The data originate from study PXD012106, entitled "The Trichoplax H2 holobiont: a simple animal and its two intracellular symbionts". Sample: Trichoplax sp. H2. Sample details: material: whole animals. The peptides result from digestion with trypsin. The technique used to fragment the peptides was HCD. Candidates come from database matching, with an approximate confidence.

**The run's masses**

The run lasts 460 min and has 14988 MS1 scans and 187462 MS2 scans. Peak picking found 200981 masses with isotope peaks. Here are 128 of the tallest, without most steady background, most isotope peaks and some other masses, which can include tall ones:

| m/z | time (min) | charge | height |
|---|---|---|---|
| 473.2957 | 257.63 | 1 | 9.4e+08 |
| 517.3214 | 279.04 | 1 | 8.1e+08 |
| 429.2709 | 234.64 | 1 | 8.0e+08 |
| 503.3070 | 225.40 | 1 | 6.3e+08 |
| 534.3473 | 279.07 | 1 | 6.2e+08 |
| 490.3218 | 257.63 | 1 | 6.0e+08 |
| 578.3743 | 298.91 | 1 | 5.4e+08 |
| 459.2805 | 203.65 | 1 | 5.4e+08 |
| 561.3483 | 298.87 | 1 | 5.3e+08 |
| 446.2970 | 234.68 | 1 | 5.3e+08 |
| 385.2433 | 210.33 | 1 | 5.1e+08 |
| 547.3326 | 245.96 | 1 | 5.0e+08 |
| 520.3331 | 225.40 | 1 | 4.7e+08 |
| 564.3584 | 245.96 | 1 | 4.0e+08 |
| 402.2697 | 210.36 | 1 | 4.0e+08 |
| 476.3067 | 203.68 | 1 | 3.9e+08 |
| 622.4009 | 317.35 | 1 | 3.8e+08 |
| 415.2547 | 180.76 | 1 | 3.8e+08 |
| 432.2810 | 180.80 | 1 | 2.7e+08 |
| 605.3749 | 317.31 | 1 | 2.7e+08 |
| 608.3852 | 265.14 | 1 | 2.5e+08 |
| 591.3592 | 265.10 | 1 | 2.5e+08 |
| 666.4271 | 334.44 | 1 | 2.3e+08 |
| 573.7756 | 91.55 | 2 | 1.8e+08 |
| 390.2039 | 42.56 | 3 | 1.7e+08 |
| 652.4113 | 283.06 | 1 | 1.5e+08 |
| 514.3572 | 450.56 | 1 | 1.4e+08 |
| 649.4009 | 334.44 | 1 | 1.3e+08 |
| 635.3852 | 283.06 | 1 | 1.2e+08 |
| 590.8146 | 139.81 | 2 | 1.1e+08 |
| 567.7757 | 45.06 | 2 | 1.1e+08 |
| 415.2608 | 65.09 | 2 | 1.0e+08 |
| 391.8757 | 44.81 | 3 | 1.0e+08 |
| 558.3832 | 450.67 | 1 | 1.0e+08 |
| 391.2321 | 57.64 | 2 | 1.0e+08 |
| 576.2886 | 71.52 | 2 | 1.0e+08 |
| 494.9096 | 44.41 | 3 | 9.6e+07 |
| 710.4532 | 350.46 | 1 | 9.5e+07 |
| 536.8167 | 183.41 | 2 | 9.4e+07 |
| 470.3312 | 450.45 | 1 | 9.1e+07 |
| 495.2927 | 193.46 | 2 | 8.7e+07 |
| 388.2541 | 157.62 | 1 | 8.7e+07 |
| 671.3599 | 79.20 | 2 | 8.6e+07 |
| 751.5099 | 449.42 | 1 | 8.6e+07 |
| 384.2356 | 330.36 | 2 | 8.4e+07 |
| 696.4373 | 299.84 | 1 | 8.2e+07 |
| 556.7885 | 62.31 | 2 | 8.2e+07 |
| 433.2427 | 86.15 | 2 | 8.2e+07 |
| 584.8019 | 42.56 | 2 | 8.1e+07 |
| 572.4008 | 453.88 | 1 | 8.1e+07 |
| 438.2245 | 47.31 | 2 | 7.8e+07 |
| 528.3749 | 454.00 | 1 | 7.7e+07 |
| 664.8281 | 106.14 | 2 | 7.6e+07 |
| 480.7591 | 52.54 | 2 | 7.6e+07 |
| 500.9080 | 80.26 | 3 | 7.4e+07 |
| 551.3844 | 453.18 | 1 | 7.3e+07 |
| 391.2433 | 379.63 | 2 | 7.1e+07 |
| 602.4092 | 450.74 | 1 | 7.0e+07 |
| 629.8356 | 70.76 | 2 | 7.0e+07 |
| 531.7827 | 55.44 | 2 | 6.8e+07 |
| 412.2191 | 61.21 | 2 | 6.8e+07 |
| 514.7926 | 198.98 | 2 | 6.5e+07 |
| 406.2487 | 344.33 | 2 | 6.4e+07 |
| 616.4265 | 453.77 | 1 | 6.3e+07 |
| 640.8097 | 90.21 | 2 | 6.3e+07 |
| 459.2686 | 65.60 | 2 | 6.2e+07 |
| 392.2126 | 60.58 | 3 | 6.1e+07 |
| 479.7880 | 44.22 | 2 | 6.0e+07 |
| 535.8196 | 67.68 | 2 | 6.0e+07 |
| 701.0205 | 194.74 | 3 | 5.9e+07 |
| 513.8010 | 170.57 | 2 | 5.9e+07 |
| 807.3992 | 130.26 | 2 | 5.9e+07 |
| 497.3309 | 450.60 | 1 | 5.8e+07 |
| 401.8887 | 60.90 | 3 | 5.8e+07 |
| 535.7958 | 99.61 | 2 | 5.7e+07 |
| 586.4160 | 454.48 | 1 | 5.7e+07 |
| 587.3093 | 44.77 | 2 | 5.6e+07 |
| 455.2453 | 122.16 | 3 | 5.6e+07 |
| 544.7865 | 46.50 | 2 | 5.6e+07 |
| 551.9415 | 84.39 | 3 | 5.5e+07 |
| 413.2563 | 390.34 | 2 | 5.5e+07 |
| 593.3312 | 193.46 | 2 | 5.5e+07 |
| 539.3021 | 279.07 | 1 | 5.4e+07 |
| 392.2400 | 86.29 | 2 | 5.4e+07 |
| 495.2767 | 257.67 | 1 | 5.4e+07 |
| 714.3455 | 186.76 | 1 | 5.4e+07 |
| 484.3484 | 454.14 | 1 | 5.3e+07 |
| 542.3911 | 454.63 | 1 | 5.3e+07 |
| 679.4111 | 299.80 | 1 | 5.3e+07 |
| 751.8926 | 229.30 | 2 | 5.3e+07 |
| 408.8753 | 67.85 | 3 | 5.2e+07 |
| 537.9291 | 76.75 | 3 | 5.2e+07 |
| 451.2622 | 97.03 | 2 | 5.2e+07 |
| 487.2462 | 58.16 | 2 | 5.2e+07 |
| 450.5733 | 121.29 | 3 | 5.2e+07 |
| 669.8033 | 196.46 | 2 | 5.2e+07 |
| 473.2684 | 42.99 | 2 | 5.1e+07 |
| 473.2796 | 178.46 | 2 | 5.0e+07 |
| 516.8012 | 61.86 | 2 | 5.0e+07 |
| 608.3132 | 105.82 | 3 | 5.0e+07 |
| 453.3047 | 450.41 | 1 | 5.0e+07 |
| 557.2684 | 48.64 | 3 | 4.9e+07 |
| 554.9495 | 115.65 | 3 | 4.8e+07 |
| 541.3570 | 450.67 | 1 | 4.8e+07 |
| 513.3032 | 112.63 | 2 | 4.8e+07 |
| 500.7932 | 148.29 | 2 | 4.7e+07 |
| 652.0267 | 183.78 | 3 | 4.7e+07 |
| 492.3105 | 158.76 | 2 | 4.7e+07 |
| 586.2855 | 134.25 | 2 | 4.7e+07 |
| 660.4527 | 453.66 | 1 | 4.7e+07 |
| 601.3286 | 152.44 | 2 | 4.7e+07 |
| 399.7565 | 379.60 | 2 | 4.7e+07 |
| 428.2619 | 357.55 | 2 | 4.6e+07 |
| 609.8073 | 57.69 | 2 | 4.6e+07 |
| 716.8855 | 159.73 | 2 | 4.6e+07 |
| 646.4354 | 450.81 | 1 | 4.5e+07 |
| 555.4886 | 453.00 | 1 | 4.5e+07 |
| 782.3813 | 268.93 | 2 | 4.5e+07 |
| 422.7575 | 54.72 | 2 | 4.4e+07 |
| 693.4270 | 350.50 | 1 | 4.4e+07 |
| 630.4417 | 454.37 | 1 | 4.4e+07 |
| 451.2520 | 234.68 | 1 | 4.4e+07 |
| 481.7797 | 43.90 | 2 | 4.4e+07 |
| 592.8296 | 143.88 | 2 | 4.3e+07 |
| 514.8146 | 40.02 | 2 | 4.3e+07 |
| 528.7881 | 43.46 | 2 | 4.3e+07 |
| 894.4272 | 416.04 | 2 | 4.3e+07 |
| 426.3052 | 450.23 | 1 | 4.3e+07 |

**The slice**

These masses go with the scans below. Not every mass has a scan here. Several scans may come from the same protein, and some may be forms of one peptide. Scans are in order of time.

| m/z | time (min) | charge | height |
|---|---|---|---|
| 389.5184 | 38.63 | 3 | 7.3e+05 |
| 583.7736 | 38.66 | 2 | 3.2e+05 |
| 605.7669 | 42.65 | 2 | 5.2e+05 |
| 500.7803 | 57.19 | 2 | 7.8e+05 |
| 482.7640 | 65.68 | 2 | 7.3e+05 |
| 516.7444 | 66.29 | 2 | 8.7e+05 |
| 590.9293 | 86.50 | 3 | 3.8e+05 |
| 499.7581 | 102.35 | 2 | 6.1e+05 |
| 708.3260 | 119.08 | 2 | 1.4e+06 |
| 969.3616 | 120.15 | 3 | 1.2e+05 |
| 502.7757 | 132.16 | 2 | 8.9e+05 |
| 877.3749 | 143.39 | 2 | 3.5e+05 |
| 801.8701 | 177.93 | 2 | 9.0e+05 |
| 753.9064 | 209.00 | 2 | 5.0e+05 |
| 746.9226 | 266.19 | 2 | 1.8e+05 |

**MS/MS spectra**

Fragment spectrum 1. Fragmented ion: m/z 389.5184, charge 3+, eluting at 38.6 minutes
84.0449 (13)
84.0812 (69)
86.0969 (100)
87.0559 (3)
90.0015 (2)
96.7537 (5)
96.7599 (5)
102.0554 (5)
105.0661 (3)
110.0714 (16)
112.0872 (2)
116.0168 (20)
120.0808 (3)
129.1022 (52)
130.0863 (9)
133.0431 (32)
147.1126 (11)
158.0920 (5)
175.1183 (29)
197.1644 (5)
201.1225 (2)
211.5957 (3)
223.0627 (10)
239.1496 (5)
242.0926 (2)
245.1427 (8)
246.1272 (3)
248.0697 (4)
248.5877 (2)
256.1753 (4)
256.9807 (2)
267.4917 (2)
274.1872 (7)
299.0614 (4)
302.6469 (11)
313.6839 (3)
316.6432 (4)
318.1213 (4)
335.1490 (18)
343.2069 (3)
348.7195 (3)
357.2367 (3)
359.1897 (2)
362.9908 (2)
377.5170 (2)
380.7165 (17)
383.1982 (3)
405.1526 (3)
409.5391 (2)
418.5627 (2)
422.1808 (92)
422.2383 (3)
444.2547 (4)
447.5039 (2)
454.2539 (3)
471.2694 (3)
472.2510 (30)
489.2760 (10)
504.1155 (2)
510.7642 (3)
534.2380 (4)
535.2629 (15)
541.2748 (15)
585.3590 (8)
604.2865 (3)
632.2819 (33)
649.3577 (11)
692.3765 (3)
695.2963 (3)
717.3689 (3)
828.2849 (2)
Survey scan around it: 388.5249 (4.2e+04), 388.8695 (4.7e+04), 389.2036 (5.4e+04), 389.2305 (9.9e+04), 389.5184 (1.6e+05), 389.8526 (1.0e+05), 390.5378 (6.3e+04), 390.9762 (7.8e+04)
Best hit: VRSEC(cam)ISC(cam)R (99%)
Protein: Perlecan-like perl 1 protein (perl 1, A0A0F6QN00, Trichoplax adhaerens)
What each peak is:
imm. E-H2O: 84.0449
imm. L/I: 86.0969
imm. E: 102.0554
imm. R-NH3: 112.0872
b2-NH3 2+: 120.0808
imm. C(cam): 133.0431
y1-NH3: 158.0920
y1: 175.1183
int. IS: 201.1225
y3 2+: 211.5957
b2-NH3: 239.1496
int. SC(cam): 248.0697
b2: 256.1753
b5 2+: 316.6432
y2-NH3: 318.1213
y2: 335.1490
b3: 343.2069
y3-NH3: 405.1526
y3: 422.1808
a4: 444.2547
b4: 472.2510
y8 2+: 534.2380
y4: 535.2629
a5: 604.2865
b5: 632.2819
y5: 695.2963

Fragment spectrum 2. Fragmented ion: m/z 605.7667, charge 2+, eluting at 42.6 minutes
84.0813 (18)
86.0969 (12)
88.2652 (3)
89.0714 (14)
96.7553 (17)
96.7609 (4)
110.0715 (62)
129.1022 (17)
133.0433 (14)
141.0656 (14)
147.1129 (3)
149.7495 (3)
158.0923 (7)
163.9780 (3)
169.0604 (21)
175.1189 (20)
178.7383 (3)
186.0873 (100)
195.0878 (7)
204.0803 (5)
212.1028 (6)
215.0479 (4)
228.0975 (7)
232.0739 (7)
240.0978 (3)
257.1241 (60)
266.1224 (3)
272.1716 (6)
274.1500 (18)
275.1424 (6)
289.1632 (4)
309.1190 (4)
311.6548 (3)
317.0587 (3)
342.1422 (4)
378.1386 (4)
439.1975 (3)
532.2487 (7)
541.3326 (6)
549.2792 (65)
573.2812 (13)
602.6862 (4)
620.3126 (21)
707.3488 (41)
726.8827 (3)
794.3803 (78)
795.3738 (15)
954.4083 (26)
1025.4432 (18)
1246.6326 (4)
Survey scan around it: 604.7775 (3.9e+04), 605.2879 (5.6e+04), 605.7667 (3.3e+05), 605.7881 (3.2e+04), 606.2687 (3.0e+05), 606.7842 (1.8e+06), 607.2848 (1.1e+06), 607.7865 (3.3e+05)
Best hit: ANAC(cam)SSAPYNR (99%)
Protein: Perlecan-like perl 1 protein (perl 1, A0A0F6QN00, Trichoplax adhaerens)
What each peak is:
imm. C(cam): 133.0433
a2: 158.0923
b2-NH3: 169.0604
y1: 175.1189
b2: 186.0873
int. AC(cam)-CO: 204.0803
int. AC(cam): 232.0739
b3-NH3: 240.0978
b3: 257.1241
y2: 289.1632
y4-NH3: 532.2487
y4: 549.2792
y5: 620.3126
y6: 707.3488
y7: 794.3803
y8: 954.4083
y9: 1025.4432

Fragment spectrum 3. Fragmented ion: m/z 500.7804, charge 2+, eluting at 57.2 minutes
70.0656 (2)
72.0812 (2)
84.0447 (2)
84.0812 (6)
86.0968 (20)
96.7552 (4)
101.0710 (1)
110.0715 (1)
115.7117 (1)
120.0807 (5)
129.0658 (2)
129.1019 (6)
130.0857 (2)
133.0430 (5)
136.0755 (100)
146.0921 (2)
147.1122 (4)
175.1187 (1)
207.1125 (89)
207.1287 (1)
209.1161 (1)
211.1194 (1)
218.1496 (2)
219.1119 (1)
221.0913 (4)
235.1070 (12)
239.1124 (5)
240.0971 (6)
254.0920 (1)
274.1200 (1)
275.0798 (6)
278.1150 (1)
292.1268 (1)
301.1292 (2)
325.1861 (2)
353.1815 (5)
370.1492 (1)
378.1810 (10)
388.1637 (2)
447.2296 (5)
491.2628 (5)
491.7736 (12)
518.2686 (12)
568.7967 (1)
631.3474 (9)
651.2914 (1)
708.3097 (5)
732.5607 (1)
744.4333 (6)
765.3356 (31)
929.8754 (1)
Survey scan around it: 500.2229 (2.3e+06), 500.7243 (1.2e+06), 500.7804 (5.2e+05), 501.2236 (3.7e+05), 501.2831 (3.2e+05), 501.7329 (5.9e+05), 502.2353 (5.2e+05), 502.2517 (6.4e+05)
Best hit: QQILAANSR (99%)
Protein: Perlecan-like perl 1 protein (perl 1, A0A0F6QN00, Trichoplax adhaerens)
What each peak is:
imm. Q-NH3: 84.0447
imm. L/I: 86.0968
a1: 101.0710
y1: 175.1187
b2-H2O: 239.1124
b2-NH3: 240.0971
b3-NH3: 353.1815
y4: 447.2296
precursor-H2O 2+: 491.7736
y5: 518.2686
y6: 631.3474
y7: 744.4333
Probably mixed in: AYGGC(cam)LC(cam)AK, 2+, precursor 500.22. Ions: y1 147.1122, y2 218.1496, b2 235.1070, b3 292.1268, y3 378.1810, y4 491.2628, y5 651.2914, y6 708.3097, y7 765.3356

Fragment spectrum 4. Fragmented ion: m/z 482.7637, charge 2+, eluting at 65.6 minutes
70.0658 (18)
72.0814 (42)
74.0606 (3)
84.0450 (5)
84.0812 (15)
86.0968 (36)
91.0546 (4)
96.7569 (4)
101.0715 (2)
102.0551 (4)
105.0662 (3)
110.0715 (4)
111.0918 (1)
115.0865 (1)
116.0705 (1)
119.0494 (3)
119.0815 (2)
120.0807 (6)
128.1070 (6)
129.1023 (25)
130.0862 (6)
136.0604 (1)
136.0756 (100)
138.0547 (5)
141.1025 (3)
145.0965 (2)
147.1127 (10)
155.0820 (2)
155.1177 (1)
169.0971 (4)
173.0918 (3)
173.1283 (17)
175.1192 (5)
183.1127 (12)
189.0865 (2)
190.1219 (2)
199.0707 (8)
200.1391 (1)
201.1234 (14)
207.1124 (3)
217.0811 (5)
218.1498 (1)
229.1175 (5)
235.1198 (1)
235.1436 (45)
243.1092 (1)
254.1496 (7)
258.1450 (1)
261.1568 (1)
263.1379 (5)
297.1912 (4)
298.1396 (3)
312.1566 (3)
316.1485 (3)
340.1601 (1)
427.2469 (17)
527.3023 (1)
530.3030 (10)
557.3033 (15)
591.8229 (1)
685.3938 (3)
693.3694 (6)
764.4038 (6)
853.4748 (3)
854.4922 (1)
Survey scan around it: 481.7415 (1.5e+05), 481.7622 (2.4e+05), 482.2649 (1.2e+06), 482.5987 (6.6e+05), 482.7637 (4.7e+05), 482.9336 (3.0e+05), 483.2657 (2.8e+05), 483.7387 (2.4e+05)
Best hit: VTAYGGQLR (95%)
Protein: Perlecan-like perl 1 protein (perl 1, A0A0F6QN00, Trichoplax adhaerens)
What each peak is:
imm. V: 72.0814
imm. T: 74.0606
imm. Q-NH3: 84.0450
imm. L/I: 86.0968
imm. Q: 101.0715
imm. Y: 136.0756
int. TA-CO: 145.0965
int. TA-H2O: 155.0820
int. TA: 173.0918
a2: 173.1283
y1: 175.1192
b2-H2O: 183.1127
b2: 201.1234
int. GGQ: 243.1092
b3-H2O: 254.1496
y5: 530.3030
y6: 693.3694
y7: 764.4038

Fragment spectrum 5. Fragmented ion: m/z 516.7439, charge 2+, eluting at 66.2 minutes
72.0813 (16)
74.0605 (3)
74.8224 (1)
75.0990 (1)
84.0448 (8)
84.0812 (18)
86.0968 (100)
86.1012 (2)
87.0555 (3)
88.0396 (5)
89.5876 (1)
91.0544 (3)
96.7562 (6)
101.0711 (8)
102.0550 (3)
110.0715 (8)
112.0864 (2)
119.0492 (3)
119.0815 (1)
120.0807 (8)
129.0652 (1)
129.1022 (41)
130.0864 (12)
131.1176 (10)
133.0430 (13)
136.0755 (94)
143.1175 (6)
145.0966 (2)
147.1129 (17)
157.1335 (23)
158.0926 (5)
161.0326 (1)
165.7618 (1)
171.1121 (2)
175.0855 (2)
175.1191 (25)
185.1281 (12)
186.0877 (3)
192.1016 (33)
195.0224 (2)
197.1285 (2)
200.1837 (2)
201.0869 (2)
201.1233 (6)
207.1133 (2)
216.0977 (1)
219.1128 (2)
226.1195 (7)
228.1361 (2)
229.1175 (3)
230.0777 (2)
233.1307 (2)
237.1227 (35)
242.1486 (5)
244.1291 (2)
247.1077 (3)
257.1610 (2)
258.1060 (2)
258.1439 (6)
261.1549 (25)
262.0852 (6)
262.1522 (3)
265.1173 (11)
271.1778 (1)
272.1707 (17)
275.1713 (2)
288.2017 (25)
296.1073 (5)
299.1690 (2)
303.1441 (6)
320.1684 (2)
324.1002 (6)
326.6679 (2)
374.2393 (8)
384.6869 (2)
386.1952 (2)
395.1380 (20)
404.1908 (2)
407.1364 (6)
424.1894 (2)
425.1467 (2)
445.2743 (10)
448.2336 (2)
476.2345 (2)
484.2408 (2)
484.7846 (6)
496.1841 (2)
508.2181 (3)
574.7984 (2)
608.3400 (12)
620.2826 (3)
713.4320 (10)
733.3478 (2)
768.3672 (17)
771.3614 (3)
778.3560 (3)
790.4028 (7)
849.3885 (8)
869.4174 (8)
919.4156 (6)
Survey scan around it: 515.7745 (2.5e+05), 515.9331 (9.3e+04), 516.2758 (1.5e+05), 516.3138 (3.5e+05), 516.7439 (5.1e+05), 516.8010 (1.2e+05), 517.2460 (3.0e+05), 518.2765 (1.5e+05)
Best hit: YTC(cam)YAINK (99%)
Protein: Perlecan-like perl 1 protein (perl 1, A0A0F6QN00, Trichoplax adhaerens)
What each peak is:
imm. T: 74.0605
imm. K-NH3: 84.0812
imm. L/I: 86.0968
imm. N: 87.0555
y1-H2O: 129.1022
y1-NH3: 130.0864
imm. C(cam): 133.0430
imm. Y: 136.0755
y1: 147.1129
int. AI-CO: 157.1335
int. AI: 185.1281
a2: 237.1227
y2-NH3: 244.1291
b2-H2O: 247.1077
y2: 261.1549
int. TC(cam): 262.0852
b2: 265.1173
int. C(cam)Y-CO: 296.1073
int. AIN: 299.1690
int. C(cam)Y: 324.1002
y3: 374.2393
y6 2+: 384.6869
int. C(cam)YA: 395.1380
b3-H2O: 407.1364
b3: 425.1467
y4: 445.2743
int. TC(cam)YA: 496.1841
int. C(cam)YAI: 508.2181
y5: 608.3400
y6: 768.3672
y7: 869.4174

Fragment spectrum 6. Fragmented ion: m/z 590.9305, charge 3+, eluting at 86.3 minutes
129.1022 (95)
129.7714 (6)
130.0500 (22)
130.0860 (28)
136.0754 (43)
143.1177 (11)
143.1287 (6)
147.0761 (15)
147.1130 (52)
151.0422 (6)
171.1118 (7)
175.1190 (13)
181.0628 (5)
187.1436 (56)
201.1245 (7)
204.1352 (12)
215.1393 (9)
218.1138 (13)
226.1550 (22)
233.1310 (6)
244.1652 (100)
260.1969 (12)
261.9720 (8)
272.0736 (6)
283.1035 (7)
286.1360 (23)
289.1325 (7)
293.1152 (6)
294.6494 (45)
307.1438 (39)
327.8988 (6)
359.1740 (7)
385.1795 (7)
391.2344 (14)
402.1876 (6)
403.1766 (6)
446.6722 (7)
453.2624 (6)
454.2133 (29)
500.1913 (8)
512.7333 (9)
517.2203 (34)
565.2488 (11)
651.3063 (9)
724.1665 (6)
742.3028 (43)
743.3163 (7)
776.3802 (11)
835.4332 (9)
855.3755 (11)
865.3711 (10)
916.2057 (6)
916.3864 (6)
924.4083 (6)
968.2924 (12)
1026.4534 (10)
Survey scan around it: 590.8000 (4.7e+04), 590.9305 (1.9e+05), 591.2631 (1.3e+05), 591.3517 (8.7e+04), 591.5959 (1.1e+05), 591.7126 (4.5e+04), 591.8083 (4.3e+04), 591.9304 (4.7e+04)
Best hit: C(cam)KNNVEGNLC(cam)QFC(cam)K (99%)
Protein: Perlecan-like perl 1 protein (perl 1, A0A0F6QN00, Trichoplax adhaerens)
What each peak is:
y1-H2O: 129.1022
y1-NH3: 130.0860
y1: 147.1130
b2: 289.1325
y2: 307.1438
b3: 403.1766
y3: 454.2133
b4-NH3: 500.1913
b4: 517.2203
y4-NH3: 565.2488
y5: 742.3028
b8: 916.3864
y8: 1026.4534

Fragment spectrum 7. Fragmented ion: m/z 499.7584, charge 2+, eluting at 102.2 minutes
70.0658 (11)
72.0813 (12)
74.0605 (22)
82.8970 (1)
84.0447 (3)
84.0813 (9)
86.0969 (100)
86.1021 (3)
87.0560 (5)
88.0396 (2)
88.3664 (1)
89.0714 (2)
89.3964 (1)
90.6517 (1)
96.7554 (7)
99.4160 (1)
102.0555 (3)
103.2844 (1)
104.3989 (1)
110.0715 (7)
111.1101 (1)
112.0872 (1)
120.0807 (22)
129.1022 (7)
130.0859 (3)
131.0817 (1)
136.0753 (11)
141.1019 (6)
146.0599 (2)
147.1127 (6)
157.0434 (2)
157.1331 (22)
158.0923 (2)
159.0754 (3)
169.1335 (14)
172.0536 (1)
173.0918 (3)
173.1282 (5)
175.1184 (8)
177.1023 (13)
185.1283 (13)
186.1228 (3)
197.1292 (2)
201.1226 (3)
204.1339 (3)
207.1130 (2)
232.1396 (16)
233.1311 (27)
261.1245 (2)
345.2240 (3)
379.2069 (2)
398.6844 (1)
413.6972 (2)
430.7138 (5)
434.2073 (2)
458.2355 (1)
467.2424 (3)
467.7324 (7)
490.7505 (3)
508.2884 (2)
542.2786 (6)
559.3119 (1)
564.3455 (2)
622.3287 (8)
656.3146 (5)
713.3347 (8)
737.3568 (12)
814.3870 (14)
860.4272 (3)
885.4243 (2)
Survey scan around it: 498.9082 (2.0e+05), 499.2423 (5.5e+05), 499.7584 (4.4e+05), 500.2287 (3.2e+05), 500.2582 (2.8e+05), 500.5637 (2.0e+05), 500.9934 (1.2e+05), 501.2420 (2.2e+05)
Best hit: IATGNYFGR (99%)
Protein: Perlecan-like perl 1 protein (perl 1, A0A0F6QN00, Trichoplax adhaerens)
What each peak is:
imm. T: 74.0605
imm. L/I: 86.0969
imm. N: 87.0560
imm. R-NH3: 112.0872
imm. F: 120.0807
int. TG-CO: 131.0817
imm. Y: 136.0753
a2: 157.1331
y1-NH3: 158.0923
int. TG: 159.0754
int. AT: 173.0918
y1: 175.1184
b2: 185.1283
y2: 232.1396
y3: 379.2069
y7-H2O 2+: 398.6844
y8-H2O 2+: 434.2073
precursor-H2O 2+: 490.7505
y4: 542.2786
y5: 656.3146
y6: 713.3347
y7: 814.3870
y8: 885.4243
Probably mixed in: M(ox)IDNYLGR, 2+, precursor 499.24. Ions: b2 261.1245, y3 345.2240, y4 508.2884, y5 622.3287, y6 737.3568

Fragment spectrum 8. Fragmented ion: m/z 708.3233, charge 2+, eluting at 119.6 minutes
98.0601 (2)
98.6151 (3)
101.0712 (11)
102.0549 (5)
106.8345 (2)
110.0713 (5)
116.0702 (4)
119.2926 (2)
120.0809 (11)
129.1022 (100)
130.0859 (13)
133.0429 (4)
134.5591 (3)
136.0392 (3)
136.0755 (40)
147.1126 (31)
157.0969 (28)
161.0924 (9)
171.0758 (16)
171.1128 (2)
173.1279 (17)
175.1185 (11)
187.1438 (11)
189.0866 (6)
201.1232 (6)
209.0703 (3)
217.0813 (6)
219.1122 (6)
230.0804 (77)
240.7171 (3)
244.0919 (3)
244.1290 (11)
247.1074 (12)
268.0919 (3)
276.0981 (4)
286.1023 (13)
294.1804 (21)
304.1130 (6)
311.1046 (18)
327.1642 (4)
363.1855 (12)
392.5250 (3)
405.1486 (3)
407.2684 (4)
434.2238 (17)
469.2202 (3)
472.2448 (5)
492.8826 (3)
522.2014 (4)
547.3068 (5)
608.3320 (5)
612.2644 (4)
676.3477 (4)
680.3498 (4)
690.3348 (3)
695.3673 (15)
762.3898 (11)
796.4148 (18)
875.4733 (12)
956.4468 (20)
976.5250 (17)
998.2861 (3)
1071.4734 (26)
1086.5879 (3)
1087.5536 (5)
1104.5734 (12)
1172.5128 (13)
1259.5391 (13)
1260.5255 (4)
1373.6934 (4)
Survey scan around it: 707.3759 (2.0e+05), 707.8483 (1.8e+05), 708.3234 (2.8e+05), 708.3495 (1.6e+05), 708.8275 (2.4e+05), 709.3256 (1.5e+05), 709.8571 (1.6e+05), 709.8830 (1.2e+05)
Best hit: GVSTDC(cam)TSSNLFK (90%)
Protein: Perlecan-like perl 1 protein (perl 1, A0A0F6QN00, Trichoplax adhaerens)
What each peak is:
imm. F: 120.0809
a2: 129.1022
y1-NH3: 130.0859
imm. C(cam): 133.0429
y1: 147.1126
b2: 157.0969
int. ST-CO: 161.0924
int. ST-H2O: 171.0758
int. ST: 189.0866
int. TD: 217.0813
b3: 244.1290
int. STD-H2O: 286.1023
y2: 294.1804
int. STD: 304.1130
b4-H2O: 327.1642
y3: 407.2684
y5: 608.3320
y6: 695.3673
y7: 796.4148
y8: 956.4468
y9: 1071.4734
y10: 1172.5128
y11: 1259.5391
Probably mixed in: YM(ox)QTLSQIASEK, 2+, precursor 707.85. Ions: b2 311.1046, y3 363.1855, y4 434.2238, y5 547.3068, y9 976.5250

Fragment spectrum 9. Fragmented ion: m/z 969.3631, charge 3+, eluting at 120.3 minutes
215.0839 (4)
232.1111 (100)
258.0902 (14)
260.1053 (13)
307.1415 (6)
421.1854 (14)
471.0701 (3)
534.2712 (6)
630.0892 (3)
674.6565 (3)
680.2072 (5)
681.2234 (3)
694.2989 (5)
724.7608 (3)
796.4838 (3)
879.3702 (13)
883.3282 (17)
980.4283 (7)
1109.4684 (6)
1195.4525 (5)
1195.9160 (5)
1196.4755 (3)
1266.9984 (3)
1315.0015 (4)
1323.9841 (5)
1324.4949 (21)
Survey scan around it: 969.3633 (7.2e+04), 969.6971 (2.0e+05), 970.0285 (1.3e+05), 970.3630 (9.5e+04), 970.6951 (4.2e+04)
Best hit: C(cam)VPC(cam)FC(cam)N(deam)GHSTDC(cam)NSETGQC(cam)INC(cam)K (80%); alternatively C(cam)VPC(cam)FC(cam)NGHSTDC(cam)N(deam)SETGQC(cam)INC(cam)K (10%)
Protein: Perlecan-like perl 1 protein (perl 1, A0A0F6QN00, Trichoplax adhaerens)
What each peak is (best match):
a2: 232.1111
int. PC(cam): 258.0902
b2: 260.1053
y2: 307.1415
y3: 421.1854
y4: 534.2712
y5: 694.2989
y7: 879.3702
y8: 980.4283
y9: 1109.4684
y20 2+: 1195.4525
y22 2+: 1323.9841

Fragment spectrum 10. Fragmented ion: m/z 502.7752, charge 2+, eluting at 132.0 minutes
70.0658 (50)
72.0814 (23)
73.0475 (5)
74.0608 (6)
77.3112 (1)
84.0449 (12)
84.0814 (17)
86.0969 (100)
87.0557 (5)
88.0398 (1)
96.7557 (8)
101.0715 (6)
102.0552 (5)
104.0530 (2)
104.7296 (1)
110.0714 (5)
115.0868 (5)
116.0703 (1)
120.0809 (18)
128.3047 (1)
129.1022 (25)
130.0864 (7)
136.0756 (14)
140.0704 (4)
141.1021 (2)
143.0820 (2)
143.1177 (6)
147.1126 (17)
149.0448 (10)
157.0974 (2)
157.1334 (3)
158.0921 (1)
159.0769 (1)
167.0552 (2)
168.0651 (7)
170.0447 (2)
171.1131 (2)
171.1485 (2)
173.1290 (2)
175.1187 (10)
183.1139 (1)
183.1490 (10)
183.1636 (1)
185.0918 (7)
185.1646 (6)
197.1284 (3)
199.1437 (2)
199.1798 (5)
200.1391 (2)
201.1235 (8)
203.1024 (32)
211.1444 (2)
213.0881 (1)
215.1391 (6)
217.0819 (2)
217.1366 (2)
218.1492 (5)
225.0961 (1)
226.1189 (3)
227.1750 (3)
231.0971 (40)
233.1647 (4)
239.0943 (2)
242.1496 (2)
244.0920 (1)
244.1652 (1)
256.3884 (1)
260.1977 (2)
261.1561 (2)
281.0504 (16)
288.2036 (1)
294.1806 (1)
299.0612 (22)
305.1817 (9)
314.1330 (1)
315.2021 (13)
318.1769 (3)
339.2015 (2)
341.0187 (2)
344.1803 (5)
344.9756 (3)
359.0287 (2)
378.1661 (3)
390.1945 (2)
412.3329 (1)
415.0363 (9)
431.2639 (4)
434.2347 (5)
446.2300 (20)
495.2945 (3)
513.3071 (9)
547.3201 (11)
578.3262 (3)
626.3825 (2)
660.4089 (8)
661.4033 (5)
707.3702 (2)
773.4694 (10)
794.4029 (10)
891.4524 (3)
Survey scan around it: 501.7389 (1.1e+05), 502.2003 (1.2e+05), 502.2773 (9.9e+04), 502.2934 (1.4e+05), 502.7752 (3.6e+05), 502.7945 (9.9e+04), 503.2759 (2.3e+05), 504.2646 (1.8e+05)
Best hit: LPSEFLGNK (99%)
Protein: Perlecan-like perl 1 protein (perl 1, A0A0F6QN00, Trichoplax adhaerens)
What each peak is:
imm. P: 70.0658
imm. E-H2O: 84.0449
imm. K-NH3: 84.0814
imm. L/I: 86.0969
imm. N: 87.0557
imm. E: 102.0552
imm. F: 120.0809
y1-H2O: 129.1022
y1-NH3: 130.0864
y1: 147.1126
a2: 183.1490
b2: 211.1444
y2: 261.1561
int. PSE: 314.1330
y3: 318.1769
y4: 431.2639
y8 2+: 446.2300
y5: 578.3262
y6: 707.3702
y7: 794.4029
y8: 891.4524

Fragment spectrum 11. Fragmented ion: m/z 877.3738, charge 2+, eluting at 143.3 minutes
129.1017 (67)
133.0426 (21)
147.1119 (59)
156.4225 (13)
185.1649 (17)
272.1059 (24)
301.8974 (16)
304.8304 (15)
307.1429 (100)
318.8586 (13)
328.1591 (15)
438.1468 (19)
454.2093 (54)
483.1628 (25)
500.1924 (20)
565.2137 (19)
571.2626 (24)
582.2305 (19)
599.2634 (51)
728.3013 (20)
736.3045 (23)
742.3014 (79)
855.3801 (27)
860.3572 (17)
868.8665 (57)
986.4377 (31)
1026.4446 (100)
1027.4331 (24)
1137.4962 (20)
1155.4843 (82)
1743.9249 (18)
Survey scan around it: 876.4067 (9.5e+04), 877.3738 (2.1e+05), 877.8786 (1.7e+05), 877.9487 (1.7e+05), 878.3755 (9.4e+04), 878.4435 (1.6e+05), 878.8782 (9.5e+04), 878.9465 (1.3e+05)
Relative to scan 6, the neutral mass is about 17.04 Da lighter. The peaks in common include that scan's y1, y2, y3, y5 and y8. Moved by the same mass: scan 6's b4 to 500.1924.
Best hit: C(pyrocam)KNNVEGNLC(cam)QFC(cam)K (75%)
Protein: Perlecan-like perl 1 protein (perl 1, A0A0F6QN00, Trichoplax adhaerens), if the peptide is right
What each peak is:
y1-H2O: 129.1017
imm. C(cam): 133.0426
y1: 147.1119
b2: 272.1059
y2: 307.1429
int. NNV: 328.1591
y3: 454.2093
b4-NH3: 483.1628
b4: 500.1924
a5: 571.2626
b5-NH3: 582.2305
b5: 599.2634
b6: 728.3013
y5: 742.3014
y6: 855.3801
precursor-NH3 2+: 868.8665
y8: 1026.4446
y9-H2O: 1137.4962
y9: 1155.4843

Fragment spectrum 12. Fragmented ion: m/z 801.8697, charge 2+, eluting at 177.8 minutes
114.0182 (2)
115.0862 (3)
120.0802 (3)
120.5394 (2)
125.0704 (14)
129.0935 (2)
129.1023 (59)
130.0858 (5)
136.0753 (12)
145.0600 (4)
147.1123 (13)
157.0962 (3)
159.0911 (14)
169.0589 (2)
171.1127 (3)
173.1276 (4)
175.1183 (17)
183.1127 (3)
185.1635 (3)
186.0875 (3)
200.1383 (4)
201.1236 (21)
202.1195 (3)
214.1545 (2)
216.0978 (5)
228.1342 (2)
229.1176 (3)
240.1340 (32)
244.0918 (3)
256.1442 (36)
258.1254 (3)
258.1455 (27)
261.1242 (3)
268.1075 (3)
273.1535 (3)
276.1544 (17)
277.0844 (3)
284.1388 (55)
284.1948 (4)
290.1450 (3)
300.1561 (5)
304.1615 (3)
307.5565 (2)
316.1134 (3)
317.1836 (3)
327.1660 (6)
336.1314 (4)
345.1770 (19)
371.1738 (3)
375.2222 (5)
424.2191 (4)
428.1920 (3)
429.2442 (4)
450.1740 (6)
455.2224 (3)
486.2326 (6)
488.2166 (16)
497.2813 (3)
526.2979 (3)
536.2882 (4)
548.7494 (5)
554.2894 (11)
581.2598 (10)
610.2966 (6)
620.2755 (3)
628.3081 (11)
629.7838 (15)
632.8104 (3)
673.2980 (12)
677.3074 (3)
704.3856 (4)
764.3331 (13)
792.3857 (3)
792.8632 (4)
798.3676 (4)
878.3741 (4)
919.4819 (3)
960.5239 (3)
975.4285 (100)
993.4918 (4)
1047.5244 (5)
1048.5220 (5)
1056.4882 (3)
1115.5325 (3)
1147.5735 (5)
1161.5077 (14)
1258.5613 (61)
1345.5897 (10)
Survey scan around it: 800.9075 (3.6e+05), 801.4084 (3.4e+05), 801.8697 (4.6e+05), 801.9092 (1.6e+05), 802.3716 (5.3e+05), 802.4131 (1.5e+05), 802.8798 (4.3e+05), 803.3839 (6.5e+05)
Best hit: GSLSPWPNSGGIC(cam)DR (99%)
Protein: Perlecan-like perl 1 protein (perl 1, A0A0F6QN00, Trichoplax adhaerens)
What each peak is:
b2: 145.0600
imm. W: 159.0911
int. GI: 171.1127
int. SL-CO: 173.1276
y1: 175.1183
int. SL-H2O: 183.1127
int. SL: 201.1236
int. GGI: 228.1342
b3-H2O: 240.1340
int. PW-CO: 256.1442
b3: 258.1455
int. PW: 284.1388
y2: 290.1450
a4: 317.1836
b4-H2O: 327.1660
b4: 345.1770
b5-H2O: 424.2191
y3: 450.1740
y9 2+: 488.2166
y10 2+: 581.2598
b6-H2O: 610.2966
y5: 620.2755
b6: 628.3081
y11 2+: 629.7838
y12 2+: 673.2980
y6: 677.3074
y7: 764.3331
precursor-H2O 2+: 792.8632
y8: 878.3741
y9: 975.4285
y10: 1161.5077
y11: 1258.5613
y12: 1345.5897

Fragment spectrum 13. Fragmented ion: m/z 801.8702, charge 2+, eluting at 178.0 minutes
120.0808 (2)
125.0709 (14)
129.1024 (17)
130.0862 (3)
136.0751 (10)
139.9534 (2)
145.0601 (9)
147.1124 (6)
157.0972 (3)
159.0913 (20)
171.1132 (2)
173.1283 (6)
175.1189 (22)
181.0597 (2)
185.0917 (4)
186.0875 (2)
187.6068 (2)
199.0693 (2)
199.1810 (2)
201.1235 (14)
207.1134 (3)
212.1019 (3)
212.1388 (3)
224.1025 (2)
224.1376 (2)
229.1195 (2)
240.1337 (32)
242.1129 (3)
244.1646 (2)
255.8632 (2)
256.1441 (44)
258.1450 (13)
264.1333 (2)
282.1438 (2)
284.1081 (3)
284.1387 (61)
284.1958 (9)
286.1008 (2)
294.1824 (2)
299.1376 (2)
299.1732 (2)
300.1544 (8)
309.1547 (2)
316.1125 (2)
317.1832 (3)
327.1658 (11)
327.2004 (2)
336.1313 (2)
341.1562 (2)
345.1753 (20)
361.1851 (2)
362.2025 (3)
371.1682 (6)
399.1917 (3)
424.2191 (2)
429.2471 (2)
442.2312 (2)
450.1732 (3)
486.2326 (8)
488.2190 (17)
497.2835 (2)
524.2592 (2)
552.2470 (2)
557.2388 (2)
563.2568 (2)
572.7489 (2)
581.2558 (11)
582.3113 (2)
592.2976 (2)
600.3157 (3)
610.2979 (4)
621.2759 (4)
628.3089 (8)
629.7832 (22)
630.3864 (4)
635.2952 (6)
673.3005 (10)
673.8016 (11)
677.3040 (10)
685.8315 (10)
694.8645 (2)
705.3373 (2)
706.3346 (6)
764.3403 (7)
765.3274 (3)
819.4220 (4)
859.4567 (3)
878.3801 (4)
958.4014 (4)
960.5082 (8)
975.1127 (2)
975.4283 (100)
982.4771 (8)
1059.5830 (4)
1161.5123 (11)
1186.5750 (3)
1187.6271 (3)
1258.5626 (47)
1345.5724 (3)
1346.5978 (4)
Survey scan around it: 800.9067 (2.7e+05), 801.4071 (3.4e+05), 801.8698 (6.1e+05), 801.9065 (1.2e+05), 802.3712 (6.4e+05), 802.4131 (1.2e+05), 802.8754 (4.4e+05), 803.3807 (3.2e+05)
The same precursor as scan 12 and at about the same time. Recurring here: that scan's y8, y9, y9 2+, y10, y10 2+, y11, y11 2+ and y12 2+.
Best hit: GSLSPWPNSGGIC(cam)DR (99%)
Protein: Perlecan-like perl 1 protein (perl 1, A0A0F6QN00, Trichoplax adhaerens)
What each peak is:
b2: 145.0601
int. SP-CO: 157.0972
imm. W: 159.0913
int. GI: 171.1132
int. SL-CO: 173.1283
y1: 175.1189
int. SP: 185.0917
int. SL: 201.1235
int. PN: 212.1019
b3-H2O: 240.1337
int. PW-CO: 256.1441
b3: 258.1450
int. PW: 284.1387
int. PNS: 299.1376
a4: 317.1832
b4-H2O: 327.1658
b4: 345.1753
int. SPW: 371.1682
b5-H2O: 424.2191
b5: 442.2312
y3: 450.1732
y9 2+: 488.2190
y4: 563.2568
y10-NH3 2+: 572.7489
y10 2+: 581.2558
a6: 600.3157
b6-H2O: 610.2979
y11-NH3 2+: 621.2759
b6: 628.3089
y11 2+: 629.7832
y12 2+: 673.3005
y12 2+ 13C: 673.8016
y6: 677.3040
y7: 764.3403
y8: 878.3801
y9-NH3: 958.4014
y9: 975.4283
y10: 1161.5123
y11: 1258.5626

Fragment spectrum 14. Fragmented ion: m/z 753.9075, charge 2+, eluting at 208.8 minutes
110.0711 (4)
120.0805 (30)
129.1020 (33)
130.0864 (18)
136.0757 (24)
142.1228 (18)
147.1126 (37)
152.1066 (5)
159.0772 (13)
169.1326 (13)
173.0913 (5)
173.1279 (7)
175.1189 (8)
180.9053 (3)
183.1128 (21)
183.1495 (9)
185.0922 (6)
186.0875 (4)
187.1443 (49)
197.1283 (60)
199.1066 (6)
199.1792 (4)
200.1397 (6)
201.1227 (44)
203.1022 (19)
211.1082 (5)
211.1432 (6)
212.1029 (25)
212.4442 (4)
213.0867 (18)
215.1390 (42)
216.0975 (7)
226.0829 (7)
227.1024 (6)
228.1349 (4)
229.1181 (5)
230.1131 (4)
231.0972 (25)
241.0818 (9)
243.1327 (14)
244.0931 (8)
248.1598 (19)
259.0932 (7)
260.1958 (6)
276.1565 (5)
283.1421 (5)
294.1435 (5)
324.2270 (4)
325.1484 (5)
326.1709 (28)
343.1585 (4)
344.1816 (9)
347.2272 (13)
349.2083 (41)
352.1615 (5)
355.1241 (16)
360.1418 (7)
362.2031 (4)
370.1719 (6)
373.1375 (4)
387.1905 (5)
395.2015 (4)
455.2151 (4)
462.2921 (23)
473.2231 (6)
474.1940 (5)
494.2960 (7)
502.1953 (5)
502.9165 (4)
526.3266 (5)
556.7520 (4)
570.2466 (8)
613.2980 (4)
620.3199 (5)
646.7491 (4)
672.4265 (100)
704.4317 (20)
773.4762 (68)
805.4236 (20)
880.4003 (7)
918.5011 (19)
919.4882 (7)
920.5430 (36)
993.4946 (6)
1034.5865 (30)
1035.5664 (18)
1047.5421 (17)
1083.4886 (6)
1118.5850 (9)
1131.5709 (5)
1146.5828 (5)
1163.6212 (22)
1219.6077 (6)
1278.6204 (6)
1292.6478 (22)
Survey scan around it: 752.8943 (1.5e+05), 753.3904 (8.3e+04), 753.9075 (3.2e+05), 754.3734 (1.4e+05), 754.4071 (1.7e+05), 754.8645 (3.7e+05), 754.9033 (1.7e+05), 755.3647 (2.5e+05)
Best hit: LTEENFTPILTTK (99%)
Protein: Perlecan-like perl 1 protein (perl 1, A0A0F6QN00, Trichoplax adhaerens)
What each peak is:
imm. F: 120.0805
y1-H2O: 129.1020
y1-NH3: 130.0864
y1: 147.1126
int. PI-CO: 183.1495
int. TT-H2O: 185.0922
a2: 187.1443
b2-H2O: 197.1283
int. TP: 199.1066
int. TT: 203.1022
int. PI: 211.1432
int. TE-H2O: 213.0867
b2: 215.1390
int. EN-CO: 216.0975
int. EN-H2O: 226.0829
int. TE: 231.0972
int. EE-H2O: 241.0818
int. EN: 244.0931
y2: 248.1598
int. EE: 259.0932
int. PIL: 324.2270
b3-H2O: 326.1709
b3: 344.1816
y3: 349.2083
int. EEN-H2O: 355.1241
int. TEE: 360.1418
int. EEN: 373.1375
b4-H2O: 455.2151
y4: 462.2921
b4: 473.2231
int. PILTT: 526.3266
y6: 672.4265
y7: 773.4762
y8: 920.5430
y9: 1034.5865
y10: 1163.6212

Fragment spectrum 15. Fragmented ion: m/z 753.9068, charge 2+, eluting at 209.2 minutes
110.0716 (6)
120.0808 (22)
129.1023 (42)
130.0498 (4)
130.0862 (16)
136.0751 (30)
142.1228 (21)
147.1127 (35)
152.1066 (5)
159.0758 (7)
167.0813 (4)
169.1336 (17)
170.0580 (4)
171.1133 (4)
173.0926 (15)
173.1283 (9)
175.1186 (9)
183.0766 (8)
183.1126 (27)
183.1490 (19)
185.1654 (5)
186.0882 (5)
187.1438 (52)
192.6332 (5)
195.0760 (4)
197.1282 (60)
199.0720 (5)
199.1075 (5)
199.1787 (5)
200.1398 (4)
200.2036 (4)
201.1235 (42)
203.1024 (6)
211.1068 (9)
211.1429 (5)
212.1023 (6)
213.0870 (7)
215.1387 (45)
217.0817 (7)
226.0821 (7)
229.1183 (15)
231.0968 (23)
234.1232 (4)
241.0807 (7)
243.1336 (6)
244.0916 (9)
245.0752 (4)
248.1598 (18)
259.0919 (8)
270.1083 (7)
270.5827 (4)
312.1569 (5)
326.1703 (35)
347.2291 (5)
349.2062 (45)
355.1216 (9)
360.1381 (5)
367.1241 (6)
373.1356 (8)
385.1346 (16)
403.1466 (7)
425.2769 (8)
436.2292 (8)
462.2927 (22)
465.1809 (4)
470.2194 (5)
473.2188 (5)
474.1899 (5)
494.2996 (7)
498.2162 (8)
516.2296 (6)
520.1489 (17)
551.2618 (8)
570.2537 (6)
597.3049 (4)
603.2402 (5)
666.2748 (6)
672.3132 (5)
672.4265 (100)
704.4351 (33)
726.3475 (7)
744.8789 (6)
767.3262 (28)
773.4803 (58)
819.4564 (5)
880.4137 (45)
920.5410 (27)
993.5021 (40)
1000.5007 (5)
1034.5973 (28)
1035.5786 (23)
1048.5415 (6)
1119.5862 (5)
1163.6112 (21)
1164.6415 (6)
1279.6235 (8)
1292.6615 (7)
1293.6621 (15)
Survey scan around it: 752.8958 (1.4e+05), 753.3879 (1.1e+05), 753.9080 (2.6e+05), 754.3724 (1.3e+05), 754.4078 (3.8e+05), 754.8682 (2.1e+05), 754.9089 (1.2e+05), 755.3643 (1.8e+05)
Same precursor as scan 14 and at about the same time. Recurring here: that scan's y2, y3, y4, y6, y7, y8, y9 and y10.
Best hit: LTEENFTPILTTK (99%)
Protein: Perlecan-like perl 1 protein (perl 1, A0A0F6QN00, Trichoplax adhaerens)
What each peak is:
imm. F: 120.0808
y1-H2O: 129.1023
y1-NH3: 130.0862
y1: 147.1127
int. TP-CO: 171.1133
int. PI-CO: 183.1490
a2: 187.1438
b2-H2O: 197.1282
int. TP: 199.1075
int. TT: 203.1024
int. PI: 211.1429
int. TE-H2O: 213.0870
b2: 215.1387
int. EN-H2O: 226.0821
int. TE: 231.0968
int. EE-H2O: 241.0807
int. EN: 244.0916
y2: 248.1598
int. EE: 259.0919
b3-H2O: 326.1703
y3: 349.2062
int. EEN-H2O: 355.1216
int. TEE: 360.1381
int. EEN: 373.1356
int. TPIL: 425.2769
y4: 462.2927
b4: 473.2188
y6: 672.4265
y7: 773.4803
y8: 920.5410
y9: 1034.5973
y10: 1163.6112
y11: 1292.6615

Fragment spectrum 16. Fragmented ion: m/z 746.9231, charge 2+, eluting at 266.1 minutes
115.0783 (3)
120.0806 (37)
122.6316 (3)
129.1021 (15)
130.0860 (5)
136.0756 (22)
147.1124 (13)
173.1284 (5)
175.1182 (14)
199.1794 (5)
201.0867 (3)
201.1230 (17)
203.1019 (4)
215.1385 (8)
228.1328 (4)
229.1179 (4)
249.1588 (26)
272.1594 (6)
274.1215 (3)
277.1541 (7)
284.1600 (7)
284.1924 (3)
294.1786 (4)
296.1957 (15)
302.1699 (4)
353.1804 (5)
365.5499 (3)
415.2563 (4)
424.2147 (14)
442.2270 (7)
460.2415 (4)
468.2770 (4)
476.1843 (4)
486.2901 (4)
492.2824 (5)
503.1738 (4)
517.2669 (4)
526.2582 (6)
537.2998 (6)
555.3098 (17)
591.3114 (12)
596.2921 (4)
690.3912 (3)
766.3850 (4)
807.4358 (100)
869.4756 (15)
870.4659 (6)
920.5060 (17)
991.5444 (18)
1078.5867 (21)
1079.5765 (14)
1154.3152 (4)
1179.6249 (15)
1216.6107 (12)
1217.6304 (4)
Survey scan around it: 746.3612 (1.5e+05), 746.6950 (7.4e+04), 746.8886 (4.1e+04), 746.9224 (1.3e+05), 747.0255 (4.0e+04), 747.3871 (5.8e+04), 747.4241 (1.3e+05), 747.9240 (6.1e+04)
Best hit: LSLTSALPAITYSR (99%)
Protein: Perlecan-like perl 1 protein (perl 1, A0A0F6QN00, Trichoplax adhaerens)
What each peak is:
imm. Y: 136.0756
a2: 173.1284
y1: 175.1182
b2: 201.1230
int. LT: 215.1385
int. SAL: 272.1594
int. SLT-H2O: 284.1600
b3-H2O: 296.1957
int. SLT: 302.1699
b4: 415.2563
y4: 526.2582
b6-H2O: 555.3098
y13 2+: 690.3912
y7: 807.4358
y8: 920.5060
y9: 991.5444
y10: 1078.5867
y11: 1179.6249

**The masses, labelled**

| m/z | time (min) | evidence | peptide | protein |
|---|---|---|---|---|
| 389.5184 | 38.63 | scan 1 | VRSEC(cam)ISC(cam)R | perl 1 |
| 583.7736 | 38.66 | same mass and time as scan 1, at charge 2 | VRSEC(cam)ISC(cam)R | perl 1 |
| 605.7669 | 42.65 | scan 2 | ANAC(cam)SSAPYNR | perl 1 |
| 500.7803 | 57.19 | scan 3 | QQILAANSR | perl 1 |
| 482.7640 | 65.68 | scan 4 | VTAYGGQLR | perl 1 |
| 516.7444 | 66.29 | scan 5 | YTC(cam)YAINK | perl 1 |
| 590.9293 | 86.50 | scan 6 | C(cam)KNNVEGNLC(cam)QFC(cam)K | perl 1 |
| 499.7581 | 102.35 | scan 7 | IATGNYFGR | perl 1 |
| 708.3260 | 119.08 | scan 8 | GVSTDC(cam)TSSNLFK | perl 1 |
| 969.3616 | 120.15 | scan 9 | C(cam)VPC(cam)FC(cam)N(deam)GHSTDC(cam)NSETGQC(cam)INC(cam)K (uncertain) | perl 1 |
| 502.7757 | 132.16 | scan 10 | LPSEFLGNK | perl 1 |
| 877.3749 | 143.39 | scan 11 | C(pyrocam)KNNVEGNLC(cam)QFC(cam)K (uncertain) | perl 1, if the peptide is right |
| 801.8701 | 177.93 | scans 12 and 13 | GSLSPWPNSGGIC(cam)DR | perl 1 |
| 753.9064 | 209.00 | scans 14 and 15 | LTEENFTPILTTK | perl 1 |
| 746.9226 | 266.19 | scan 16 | LSLTSALPAITYSR | perl 1 |

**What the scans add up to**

- Scans 1, 2, 3, 4, 5, 6, 7, 8, 9, 10, 12, 13, 14, 15 and 16: 13 peptides of Perlecan-like perl 1 protein (perl 1, A0A0F6QN00, Trichoplax adhaerens). These scans cover residues 70-82, 367-374, 603-616, 831-843, 900-908, 1179-1207, 1448-1480, 1629-1639, 1709-1717, 1755-1763 and 1866-1874 of its 5292 residues. Scan 11 may belong here too.